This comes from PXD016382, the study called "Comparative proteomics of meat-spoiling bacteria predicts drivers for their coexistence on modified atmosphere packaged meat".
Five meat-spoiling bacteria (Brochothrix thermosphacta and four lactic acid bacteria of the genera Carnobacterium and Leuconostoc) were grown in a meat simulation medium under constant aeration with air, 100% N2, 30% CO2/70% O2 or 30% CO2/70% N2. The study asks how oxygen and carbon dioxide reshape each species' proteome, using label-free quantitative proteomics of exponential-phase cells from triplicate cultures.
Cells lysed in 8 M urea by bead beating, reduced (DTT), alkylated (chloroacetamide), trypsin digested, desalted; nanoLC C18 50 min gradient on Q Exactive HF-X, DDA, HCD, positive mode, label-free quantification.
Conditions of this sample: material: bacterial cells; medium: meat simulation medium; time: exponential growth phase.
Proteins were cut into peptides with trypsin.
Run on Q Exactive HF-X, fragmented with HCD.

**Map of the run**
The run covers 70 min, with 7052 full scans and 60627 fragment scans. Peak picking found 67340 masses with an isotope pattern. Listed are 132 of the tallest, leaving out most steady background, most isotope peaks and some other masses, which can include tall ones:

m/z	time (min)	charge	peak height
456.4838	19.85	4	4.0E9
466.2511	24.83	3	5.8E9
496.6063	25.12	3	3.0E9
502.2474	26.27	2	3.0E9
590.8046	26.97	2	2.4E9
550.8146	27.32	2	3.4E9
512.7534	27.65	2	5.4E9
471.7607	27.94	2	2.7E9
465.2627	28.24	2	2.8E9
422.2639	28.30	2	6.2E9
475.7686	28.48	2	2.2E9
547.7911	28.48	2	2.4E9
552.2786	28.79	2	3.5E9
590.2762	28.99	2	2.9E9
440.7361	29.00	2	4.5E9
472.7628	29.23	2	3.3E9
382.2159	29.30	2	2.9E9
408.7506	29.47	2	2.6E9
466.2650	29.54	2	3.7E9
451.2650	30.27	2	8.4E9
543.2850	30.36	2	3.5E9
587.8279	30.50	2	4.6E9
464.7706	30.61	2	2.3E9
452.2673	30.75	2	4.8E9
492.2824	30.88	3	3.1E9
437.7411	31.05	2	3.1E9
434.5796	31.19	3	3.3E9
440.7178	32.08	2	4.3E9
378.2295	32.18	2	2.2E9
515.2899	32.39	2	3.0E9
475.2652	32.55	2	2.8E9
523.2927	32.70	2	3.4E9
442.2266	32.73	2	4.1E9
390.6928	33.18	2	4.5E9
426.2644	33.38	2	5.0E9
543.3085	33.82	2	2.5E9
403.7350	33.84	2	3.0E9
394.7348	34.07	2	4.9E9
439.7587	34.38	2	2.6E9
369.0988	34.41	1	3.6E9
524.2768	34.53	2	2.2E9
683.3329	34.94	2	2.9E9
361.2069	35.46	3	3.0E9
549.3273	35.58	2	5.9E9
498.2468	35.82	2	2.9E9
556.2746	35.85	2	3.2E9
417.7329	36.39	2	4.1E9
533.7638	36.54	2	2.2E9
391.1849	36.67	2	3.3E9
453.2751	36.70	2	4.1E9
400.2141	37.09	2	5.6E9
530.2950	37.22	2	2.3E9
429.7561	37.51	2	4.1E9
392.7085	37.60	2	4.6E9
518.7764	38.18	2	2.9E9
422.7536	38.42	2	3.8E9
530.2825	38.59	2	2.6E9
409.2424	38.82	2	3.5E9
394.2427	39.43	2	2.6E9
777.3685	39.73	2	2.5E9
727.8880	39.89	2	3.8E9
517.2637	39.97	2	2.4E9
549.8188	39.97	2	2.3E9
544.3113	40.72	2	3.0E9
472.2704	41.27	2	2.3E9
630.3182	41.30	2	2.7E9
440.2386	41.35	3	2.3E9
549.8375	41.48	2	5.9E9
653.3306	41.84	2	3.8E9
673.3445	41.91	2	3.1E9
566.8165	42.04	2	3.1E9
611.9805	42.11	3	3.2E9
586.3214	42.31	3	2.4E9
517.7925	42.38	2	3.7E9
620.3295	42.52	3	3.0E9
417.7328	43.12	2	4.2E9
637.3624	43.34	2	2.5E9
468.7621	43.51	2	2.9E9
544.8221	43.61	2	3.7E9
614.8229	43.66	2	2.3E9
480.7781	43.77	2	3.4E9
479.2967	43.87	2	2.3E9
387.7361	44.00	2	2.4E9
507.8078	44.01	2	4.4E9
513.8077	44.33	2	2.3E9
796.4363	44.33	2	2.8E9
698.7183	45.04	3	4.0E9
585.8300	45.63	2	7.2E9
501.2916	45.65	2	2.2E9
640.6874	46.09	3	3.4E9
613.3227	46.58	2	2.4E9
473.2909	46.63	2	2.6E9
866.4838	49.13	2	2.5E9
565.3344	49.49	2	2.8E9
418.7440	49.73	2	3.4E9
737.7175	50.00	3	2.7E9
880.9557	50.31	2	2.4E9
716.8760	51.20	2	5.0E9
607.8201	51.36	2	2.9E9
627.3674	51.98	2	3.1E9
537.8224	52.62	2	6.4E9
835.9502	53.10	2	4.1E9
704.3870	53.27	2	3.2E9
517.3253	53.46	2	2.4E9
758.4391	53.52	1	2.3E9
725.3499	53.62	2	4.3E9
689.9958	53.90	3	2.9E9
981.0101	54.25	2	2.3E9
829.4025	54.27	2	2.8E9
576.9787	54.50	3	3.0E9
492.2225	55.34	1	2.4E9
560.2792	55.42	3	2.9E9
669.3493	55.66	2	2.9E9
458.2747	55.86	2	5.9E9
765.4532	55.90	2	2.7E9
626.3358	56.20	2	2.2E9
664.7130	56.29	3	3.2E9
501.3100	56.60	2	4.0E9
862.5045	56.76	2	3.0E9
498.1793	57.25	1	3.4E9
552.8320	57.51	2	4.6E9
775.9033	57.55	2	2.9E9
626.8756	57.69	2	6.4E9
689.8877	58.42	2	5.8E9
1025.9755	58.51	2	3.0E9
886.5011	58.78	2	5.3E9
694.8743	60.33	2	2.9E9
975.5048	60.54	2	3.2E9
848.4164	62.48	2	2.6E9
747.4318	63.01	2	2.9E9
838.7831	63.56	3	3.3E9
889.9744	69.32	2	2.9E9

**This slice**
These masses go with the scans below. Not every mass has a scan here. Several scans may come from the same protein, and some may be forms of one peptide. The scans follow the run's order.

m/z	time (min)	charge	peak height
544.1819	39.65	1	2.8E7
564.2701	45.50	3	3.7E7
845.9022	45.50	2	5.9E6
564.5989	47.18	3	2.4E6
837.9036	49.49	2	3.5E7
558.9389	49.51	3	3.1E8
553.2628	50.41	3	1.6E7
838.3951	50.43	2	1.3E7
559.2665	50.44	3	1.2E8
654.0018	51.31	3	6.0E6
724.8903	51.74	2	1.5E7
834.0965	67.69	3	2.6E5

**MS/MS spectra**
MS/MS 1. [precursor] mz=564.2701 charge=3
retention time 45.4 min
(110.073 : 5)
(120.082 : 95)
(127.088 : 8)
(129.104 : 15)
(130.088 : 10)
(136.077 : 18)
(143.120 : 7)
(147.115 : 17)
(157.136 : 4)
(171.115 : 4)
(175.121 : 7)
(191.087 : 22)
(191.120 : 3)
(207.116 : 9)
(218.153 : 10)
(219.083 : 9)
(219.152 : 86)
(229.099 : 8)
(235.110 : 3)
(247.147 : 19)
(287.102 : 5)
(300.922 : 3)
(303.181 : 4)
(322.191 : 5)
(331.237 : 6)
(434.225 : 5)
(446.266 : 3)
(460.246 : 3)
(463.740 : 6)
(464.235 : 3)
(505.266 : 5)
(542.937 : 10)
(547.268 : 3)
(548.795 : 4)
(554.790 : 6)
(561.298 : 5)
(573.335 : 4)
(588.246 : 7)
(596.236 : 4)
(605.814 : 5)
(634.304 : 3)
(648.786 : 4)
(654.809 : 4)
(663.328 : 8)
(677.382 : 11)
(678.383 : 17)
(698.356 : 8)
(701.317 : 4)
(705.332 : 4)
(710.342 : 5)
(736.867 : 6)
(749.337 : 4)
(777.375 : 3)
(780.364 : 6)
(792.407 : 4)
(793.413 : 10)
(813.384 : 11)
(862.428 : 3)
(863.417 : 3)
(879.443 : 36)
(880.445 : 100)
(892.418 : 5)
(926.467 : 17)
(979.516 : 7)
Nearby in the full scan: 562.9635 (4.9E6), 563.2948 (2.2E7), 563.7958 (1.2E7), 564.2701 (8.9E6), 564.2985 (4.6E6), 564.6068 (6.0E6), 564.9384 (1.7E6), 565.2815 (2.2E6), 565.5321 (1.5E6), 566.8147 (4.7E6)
Proposed sequence: M[Oxidation]AFDNGILDHDDLAK - high
Identified fragments:
120.08,immonium F
191.09,a2
147.12,y1
926.47,y8
129.10,y1-H2O
813.38,y7
542.94,precursor-CH4SO+++
130.09,y1-NH3
218.15,y2
219.08,b2
698.36,y6
663.33,y12++
588.25,b6-CH4SO
463.74,y8++
331.24,y3
736.87,y13++
110.07,immonium H
287.10,internal DNG
561.30,y5
605.81,y11++
654.81,y12-NH3++
548.80,y10++
446.27,y4

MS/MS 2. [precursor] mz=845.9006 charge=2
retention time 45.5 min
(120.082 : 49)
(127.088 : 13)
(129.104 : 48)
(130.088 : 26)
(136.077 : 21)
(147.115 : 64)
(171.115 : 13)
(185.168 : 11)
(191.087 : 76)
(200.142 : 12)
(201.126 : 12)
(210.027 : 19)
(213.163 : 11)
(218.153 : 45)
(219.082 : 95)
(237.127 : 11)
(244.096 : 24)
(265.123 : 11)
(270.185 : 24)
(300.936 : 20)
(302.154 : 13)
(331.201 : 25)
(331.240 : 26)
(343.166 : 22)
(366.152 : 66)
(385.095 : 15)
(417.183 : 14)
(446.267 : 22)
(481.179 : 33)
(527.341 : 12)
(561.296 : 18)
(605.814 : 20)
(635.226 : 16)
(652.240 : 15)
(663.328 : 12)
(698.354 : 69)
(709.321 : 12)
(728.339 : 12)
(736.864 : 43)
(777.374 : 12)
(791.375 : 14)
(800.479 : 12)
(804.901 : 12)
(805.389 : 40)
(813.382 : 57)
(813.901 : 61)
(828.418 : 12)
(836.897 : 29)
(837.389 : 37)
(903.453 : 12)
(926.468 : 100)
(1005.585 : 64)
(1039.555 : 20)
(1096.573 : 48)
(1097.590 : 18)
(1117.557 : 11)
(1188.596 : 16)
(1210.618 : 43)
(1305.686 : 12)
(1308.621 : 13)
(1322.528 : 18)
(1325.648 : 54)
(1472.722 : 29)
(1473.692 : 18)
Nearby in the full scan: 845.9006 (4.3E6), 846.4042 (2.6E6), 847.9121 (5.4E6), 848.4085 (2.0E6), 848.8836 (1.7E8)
Same neutral mass as scan 1, at another charge and at about the same time. Shared peaks include scan 1's y4, y5, y6, y7, y8, y11++, y12++ and y13++.
Proposed sequence: M[Oxidation]AFDNGILDHDDLAK - high
Identified fragments:
926.47,y8
219.08,b2
191.09,a2
698.35,y6
366.15,b3
147.12,y1
813.90,precursor-CH4SO++
813.38,y7
1325.65,y12
120.08,immonium F
129.10,y1-H2O
1096.57,y10
218.15,y2
1210.62,y11
736.86,y13++
837.39,precursor-NH3++
481.18,b4
836.90,precursor-H2O++
1472.72,y13
331.24,y3
130.09,y1-NH3
446.27,y4
605.81,y11++
1039.56,y9
561.30,y5
635.23,b6-NH3
652.24,b6
417.18,b4-CH4SO
302.15,b3-CH4SO
171.12,internal GI
1308.62,y12-NH3
663.33,y12++
201.13,y2-NH3
200.14,y2-H2O

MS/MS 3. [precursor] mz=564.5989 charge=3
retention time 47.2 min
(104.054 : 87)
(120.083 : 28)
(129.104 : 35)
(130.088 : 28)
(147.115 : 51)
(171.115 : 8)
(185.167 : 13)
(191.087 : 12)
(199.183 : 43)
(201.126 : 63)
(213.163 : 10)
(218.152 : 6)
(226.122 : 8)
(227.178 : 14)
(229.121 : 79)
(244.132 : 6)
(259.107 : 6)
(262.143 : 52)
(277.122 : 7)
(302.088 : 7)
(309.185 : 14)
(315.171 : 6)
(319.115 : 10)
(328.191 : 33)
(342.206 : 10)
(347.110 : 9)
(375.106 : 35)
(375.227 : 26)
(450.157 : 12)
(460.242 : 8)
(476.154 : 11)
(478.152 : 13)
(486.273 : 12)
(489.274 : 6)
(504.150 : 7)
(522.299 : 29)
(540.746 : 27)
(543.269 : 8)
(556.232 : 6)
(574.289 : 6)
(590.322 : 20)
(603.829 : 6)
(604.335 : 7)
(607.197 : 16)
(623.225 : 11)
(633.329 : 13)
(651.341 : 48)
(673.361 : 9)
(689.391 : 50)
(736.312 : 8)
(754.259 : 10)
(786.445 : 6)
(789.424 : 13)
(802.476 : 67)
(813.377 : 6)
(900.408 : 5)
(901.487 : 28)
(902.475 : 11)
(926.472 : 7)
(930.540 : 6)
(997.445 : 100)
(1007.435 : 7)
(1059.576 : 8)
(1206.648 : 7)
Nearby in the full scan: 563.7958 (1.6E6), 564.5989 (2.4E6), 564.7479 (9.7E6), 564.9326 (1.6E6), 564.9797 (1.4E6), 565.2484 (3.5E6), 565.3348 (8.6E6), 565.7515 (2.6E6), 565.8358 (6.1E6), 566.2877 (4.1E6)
Proposed sequence: M[Oxidation]AFDN[Deamidated]GILDHDDLAK - very low
Identified fragments:
104.05,immonium M
201.13,y2-NH3
147.12,y1
129.10,y1-H2O
130.09,y1-NH3
120.08,immonium F
191.09,a2
543.27,y5-H2O
926.47,y8
218.15,y2
813.38,y7

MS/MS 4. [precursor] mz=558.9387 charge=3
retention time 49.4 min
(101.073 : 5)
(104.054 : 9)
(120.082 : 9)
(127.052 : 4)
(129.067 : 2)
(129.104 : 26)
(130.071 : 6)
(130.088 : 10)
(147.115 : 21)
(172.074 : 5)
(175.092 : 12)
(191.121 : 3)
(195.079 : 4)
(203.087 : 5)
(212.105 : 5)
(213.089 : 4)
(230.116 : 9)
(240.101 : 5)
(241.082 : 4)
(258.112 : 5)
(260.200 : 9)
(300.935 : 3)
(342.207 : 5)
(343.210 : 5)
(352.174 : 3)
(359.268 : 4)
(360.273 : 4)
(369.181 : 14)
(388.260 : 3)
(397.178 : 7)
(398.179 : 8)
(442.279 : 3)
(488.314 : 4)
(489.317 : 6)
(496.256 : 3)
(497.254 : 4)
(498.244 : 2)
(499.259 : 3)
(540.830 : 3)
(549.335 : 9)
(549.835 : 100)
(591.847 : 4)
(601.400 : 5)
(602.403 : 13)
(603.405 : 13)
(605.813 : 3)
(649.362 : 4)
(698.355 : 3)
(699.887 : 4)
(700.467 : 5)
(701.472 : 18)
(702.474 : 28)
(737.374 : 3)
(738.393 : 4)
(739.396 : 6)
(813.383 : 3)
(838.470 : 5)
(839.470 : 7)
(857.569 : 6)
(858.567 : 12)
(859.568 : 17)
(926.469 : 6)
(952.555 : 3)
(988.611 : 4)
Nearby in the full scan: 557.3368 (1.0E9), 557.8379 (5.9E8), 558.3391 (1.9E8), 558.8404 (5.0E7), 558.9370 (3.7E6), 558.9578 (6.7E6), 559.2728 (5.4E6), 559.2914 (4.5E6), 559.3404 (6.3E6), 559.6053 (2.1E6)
Compared with scan 2, the neutral mass is about 15.99 Da lighter. Shared peaks include scan 2's y1, y6, y7, y8 and y11++. Moved by the same mass: scan 2's b2 to 203.09.
Proposed sequence: MAFDNGILDHDDLAK - fairly high
Identified fragments:
129.10,y1-H2O
147.12,y1
175.09,a2
130.09,y1-NH3
104.05,immonium M
120.08,immonium F
926.47,y8
203.09,b2
813.38,y7
698.36,y6
605.81,y11++

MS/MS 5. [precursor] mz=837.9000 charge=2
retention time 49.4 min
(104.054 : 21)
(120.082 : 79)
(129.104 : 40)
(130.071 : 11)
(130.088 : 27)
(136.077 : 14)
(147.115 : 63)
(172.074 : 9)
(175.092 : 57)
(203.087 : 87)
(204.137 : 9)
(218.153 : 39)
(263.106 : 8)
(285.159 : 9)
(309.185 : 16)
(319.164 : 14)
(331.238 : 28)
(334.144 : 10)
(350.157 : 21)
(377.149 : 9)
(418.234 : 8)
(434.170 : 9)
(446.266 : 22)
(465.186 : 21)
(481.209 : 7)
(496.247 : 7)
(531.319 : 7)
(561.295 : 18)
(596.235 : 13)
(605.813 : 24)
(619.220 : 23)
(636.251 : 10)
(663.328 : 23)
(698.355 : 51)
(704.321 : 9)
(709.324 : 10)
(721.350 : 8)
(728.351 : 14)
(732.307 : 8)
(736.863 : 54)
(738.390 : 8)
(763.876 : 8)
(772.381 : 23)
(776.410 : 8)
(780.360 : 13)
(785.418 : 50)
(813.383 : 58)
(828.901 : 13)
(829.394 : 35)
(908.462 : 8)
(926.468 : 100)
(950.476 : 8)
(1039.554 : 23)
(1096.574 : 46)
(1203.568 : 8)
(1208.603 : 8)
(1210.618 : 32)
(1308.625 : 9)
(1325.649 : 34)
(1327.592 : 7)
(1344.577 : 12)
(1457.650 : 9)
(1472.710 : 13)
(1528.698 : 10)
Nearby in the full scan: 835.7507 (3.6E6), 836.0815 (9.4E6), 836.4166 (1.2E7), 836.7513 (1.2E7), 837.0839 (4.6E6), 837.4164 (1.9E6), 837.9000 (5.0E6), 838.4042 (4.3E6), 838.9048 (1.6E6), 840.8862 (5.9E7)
The same neutral mass as scan 4, at another charge and at about the same time. Recurring here: that scan's b2, y1, y6, y7, y8 and y11++.
Proposed sequence: MAFDNGILDHDDLAK - fairly high
Identified fragments:
926.47,y8
203.09,b2
120.08,immonium F
147.12,y1
813.38,y7
175.09,a2
736.86,y13++
698.36,y6
1096.57,y10
129.10,y1-H2O
218.15,y2
829.39,precursor-NH3++
1325.65,y12
1210.62,y11
331.24,y3
130.09,y1-NH3
605.81,y11++
619.22,b6-NH3
1039.55,y9
663.33,y12++
772.38,y14++
446.27,y4
104.05,immonium M
350.16,b3
465.19,b4
561.30,y5
728.35,y13-NH3++
828.90,precursor-H2O++
1472.71,y13
1344.58,b12
334.14,internal AFD
1528.70,b14
636.25,b6
285.16,internal NGI
434.17,internal FDNG
172.07,internal NG
377.15,internal FDN
1457.65,b13
1308.63,y12-NH3
732.31,b7-NH3
263.11,internal FD
908.46,y8-H2O
481.21,internal LDHD

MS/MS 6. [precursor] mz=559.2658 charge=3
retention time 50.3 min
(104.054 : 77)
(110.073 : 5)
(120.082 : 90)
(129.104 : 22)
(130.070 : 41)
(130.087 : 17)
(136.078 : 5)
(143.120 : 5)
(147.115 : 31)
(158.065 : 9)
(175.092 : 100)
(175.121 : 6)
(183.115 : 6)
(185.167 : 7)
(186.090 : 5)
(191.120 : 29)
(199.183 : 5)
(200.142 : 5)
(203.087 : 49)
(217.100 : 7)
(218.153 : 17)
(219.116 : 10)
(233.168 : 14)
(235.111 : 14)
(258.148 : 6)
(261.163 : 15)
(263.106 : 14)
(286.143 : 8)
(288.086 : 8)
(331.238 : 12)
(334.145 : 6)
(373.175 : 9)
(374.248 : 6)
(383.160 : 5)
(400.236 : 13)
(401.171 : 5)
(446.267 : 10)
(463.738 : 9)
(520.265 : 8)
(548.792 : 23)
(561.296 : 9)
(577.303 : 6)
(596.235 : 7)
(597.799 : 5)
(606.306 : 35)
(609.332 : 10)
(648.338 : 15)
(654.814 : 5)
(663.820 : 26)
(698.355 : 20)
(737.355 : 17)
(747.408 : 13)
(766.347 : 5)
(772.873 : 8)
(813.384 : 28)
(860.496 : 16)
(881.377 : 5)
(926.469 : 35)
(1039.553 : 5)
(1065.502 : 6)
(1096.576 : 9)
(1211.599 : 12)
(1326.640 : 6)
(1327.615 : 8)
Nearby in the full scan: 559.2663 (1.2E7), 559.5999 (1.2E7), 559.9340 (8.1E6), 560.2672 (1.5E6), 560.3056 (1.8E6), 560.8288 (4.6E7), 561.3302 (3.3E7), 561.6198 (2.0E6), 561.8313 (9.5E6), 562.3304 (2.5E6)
Compared with scan 4, this peptide measures about 0.98 Da heavier. The peaks in common include that scan's b2, y1, y6, y7 and y8. Moved by the same mass, divided by the ion's charge: scan 4's y11++ to 606.31.
Proposed sequence: MAFDN[Deamidated]GILDHDDLAK - high
Identified fragments:
175.09,a2
120.08,immonium F
104.05,immonium M
203.09,b2
606.31,y11++
926.47,y8
147.12,y1
191.12,internal AF-CO
813.38,y7
663.82,y12++
548.79,y10++
129.10,y1-H2O
698.36,y6
737.36,y13++
130.09,y1-NH3
218.15,y2
235.11,internal FD-CO
263.11,internal FD
331.24,y3
1211.60,y11
219.12,internal AF
446.27,y4
561.30,y5
463.74,y8++
1096.58,y10
288.09,internal DN[Deamidated]G
772.87,y14++
286.14,internal N[Deamidated]GI
1326.64,y12
334.15,internal AFD
401.17,internal DN[Deamidated]GI
200.14,y2-H2O
1039.55,y9
654.81,y12-H2O++
110.07,immonium H

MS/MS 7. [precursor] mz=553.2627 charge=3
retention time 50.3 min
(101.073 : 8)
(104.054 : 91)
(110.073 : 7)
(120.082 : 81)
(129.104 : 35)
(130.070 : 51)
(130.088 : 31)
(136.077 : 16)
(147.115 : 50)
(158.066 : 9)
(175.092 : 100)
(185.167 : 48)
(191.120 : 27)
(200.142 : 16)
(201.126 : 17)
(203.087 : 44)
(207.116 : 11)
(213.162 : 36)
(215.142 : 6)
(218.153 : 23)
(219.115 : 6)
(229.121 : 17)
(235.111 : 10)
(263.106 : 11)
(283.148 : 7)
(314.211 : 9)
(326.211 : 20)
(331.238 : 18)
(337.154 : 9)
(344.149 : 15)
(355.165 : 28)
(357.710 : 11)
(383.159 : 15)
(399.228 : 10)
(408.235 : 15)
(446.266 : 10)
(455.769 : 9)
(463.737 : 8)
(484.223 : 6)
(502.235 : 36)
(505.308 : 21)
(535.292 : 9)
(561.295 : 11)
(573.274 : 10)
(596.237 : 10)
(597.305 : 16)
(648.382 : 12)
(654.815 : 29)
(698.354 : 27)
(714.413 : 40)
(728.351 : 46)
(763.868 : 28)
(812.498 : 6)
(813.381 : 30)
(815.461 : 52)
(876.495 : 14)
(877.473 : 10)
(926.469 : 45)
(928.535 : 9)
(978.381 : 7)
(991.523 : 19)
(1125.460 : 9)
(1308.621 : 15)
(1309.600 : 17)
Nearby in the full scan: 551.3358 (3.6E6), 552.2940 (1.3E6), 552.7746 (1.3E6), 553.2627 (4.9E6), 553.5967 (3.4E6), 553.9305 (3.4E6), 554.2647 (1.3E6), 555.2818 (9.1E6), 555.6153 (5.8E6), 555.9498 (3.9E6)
Against scan 5, the neutral mass is about 17.02 Da lighter. Recurring here: scan 5's y1, y2, y3, y4, y5, y6, y7 and y8. Shifted by that mass, divided by the ion's charge: that scan's y11++ to 597.31, y12 to 1308.62, y12++ to 654.82, y13++ to 728.35, y14++ to 763.87.
Proposed sequence: MAFDN[Ammonia-loss]GILDHDDLAK - medium
Identified fragments:
175.09,a2
104.05,immonium M
120.08,immonium F
147.12,y1
728.35,y13++
926.47,y8
203.09,b2
129.10,y1-H2O
130.09,y1-NH3
813.38,y7
654.82,y12++
763.87,y14++
191.12,internal AF-CO
698.35,y6
218.15,y2
331.24,y3
229.12,internal LD
201.13,y2-NH3
597.31,y11++
200.14,y2-H2O
344.15,internal DDL
383.16,internal DN[Ammonia-loss]GI
1308.62,y12
263.11,internal FD
561.30,y5
399.23,internal GILD
235.11,internal FD-CO
446.27,y4
314.21,y3-NH3
463.74,y8++
110.07,immonium H
219.12,internal AF

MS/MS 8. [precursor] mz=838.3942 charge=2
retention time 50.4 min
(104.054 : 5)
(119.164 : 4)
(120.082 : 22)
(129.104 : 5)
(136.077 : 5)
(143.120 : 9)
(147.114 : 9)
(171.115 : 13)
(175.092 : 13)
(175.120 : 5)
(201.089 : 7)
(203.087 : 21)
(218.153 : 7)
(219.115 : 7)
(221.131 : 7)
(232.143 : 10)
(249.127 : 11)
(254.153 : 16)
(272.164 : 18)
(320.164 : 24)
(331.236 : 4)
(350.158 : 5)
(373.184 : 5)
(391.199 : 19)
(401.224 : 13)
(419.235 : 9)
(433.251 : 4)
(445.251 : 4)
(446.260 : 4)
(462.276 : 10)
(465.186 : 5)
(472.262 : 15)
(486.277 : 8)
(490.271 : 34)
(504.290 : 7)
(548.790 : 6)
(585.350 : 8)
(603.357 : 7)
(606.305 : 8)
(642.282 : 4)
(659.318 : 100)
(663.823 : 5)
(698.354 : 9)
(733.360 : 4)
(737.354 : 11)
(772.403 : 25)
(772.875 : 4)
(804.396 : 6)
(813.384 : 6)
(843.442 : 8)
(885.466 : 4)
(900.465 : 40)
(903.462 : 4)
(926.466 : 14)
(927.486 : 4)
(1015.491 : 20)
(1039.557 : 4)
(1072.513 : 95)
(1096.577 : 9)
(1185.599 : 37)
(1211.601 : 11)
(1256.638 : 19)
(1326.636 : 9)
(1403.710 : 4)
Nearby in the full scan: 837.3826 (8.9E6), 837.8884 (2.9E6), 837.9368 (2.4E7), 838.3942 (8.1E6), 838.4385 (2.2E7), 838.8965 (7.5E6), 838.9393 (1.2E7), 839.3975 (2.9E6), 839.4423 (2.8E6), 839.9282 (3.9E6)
The same neutral mass as scan 6, in a different charge state and at about the same time. Recurring here: scan 6's y10, y10++, y11, y11++, y12, y12++, y13++ and y14++.
Proposed sequence: MAFDN[Deamidated]GILDHDDLAK - high
Identified fragments:
120.08,immonium F
203.09,b2
926.47,y8
175.09,a2
737.35,y13++
1211.60,y11
1096.58,y10
1326.64,y12
698.35,y6
147.11,y1
606.31,y11++
218.15,y2
813.38,y7
548.79,y10++
465.19,b4
663.82,y12++
350.16,b3
129.10,y1-H2O
104.05,immonium M
772.88,y14++
1039.56,y9
331.24,y3

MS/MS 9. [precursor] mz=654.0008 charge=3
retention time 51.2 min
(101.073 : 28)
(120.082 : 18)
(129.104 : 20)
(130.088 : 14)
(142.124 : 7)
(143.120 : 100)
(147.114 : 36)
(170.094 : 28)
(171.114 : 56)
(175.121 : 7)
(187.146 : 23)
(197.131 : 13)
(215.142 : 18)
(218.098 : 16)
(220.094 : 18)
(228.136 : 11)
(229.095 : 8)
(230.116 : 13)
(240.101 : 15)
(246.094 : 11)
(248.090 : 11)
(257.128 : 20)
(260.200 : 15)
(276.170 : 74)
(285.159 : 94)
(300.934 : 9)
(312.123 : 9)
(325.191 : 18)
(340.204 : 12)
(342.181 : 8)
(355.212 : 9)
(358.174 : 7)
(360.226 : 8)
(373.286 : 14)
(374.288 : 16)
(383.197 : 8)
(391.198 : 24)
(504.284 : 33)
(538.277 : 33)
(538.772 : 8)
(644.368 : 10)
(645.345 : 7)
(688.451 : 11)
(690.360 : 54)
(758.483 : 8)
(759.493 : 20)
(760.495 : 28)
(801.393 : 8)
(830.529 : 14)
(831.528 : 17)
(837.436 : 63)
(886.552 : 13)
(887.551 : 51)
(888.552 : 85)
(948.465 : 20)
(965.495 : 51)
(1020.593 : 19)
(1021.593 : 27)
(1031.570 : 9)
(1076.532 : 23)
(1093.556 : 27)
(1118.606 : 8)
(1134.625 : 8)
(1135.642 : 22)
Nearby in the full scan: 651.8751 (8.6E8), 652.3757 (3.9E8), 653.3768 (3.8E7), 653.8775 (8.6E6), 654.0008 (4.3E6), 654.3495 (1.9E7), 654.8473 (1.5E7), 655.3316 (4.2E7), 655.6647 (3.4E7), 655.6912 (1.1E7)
Proposed sequence: EEAVLNNIQFMESVHAK picked at isotope +1 - medium
Identified fragments:
147.11,y1
101.07,immonium Q
1076.53,y9
129.10,y1-H2O
948.47,y8
120.08,immonium F
130.09,y1-NH3
355.21,y3
312.12,b3-H2O
801.39,y7
538.77,y9++

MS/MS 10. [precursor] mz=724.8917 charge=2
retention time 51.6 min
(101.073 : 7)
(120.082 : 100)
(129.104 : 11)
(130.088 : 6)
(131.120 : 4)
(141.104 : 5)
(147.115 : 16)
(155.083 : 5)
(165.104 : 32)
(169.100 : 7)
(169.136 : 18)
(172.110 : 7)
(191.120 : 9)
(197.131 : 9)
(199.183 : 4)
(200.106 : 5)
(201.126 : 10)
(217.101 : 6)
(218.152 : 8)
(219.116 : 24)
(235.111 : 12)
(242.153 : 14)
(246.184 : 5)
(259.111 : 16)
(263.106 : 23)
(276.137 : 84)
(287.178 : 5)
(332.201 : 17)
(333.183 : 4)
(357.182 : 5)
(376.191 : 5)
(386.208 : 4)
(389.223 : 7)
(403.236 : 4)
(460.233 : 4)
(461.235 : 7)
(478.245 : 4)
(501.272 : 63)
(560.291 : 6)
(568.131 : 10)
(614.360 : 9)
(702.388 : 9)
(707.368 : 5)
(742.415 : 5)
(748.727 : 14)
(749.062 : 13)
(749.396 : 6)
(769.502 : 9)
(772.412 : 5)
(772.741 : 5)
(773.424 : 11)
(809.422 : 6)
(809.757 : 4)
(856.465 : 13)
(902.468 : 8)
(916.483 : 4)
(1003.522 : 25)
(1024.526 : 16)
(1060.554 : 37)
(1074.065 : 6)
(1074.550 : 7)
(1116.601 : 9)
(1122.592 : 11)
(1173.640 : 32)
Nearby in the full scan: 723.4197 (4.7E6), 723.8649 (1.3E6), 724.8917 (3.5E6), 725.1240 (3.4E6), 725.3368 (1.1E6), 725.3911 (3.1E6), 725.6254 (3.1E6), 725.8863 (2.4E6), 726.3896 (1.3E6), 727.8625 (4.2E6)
Proposed sequence: FQIGFNQLPAGEK - high
Identified fragments:
120.08,immonium F
276.14,b2
501.27,y5
1060.55,y10
1173.64,y11
1003.52,y9
259.11,b2-NH3
147.12,y1
242.15,internal QI
856.47,y8
129.10,y1-H2O
614.36,y6
1116.60,b10
101.07,immonium Q
169.10,internal PA
389.22,b3
130.09,y1-NH3
742.42,y7
141.10,internal PA-CO
707.37,b6
333.18,y3
386.21,y4-H2O
Another precursor seems to contribute: FAILTEAGEIQQK (2+), giving b2 219.12, b3 332.20, y3 403.24, y6 702.39, y7 773.42, y8 902.47

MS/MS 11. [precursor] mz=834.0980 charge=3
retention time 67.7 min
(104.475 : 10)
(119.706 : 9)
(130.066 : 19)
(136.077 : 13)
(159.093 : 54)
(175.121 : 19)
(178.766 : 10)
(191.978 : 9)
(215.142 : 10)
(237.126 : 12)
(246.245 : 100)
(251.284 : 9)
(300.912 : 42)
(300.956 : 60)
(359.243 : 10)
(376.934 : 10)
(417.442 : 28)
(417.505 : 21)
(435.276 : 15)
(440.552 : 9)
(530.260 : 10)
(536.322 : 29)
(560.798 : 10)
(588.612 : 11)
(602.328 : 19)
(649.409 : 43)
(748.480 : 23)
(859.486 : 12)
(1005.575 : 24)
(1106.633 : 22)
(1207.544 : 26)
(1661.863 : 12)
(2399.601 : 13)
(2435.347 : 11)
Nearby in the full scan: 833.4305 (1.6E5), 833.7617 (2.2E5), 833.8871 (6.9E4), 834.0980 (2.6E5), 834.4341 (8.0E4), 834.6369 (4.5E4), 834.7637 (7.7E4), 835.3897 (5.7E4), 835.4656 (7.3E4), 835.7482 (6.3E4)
Proposed sequence: YTHQLYDDLGWTEQVLTFLR picked at isotope +2 - fairly high
Identified fragments:
159.09,immonium W
649.41,y5
536.32,y4
1005.58,y8
748.48,y6
1106.63,y9
175.12,y1
435.28,y3
136.08,immonium Y
237.13,a2

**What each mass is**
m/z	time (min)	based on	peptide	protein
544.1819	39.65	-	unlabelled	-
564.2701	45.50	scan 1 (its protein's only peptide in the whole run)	M[Oxidation]AFDNGILDHDDLAK	Uncharacterized protein (A0ABP2AZ52) (rests on one peptide)
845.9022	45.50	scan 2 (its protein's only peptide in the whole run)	M[Oxidation]AFDNGILDHDDLAK	Uncharacterized protein (A0ABP2AZ52) (rests on one peptide)
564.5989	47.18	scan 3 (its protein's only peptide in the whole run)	M[Oxidation]AFDN[Deamidated]GILDHDDLAK (only a guess)	Uncharacterized protein (A0ABP2AZ52), if the peptide is right (rests on one peptide)
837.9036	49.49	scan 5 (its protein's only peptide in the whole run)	MAFDNGILDHDDLAK	Uncharacterized protein (A0ABP2AZ52) (rests on one peptide)
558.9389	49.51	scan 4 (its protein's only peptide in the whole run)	MAFDNGILDHDDLAK	Uncharacterized protein (A0ABP2AZ52) (rests on one peptide)
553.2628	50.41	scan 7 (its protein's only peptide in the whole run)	MAFDN[Ammonia-loss]GILDHDDLAK (uncertain)	Uncharacterized protein (A0ABP2AZ52), if the peptide is right (rests on one peptide)
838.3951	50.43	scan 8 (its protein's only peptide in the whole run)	MAFDN[Deamidated]GILDHDDLAK	Uncharacterized protein (A0ABP2AZ52) (rests on one peptide)
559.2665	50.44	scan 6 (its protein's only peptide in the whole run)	MAFDN[Deamidated]GILDHDDLAK	Uncharacterized protein (A0ABP2AZ52) (rests on one peptide)
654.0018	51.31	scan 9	EEAVLNNIQFMESVHAK picked at isotope +1 (uncertain)	nrdF, if the peptide is right
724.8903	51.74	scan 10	FQIGFNQLPAGEK	nrdF
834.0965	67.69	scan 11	YTHQLYDDLGWTEQVLTFLR picked at isotope +2	nrdF

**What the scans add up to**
- Scans 10 and 11: 2 peptides of Ribonucleoside-diphosphate reductase subunit beta (nrdF, A0AB35FZX6). These scans cover residues 207-219 and 240-259 of its 325 residues. Scan 9 may belong here too.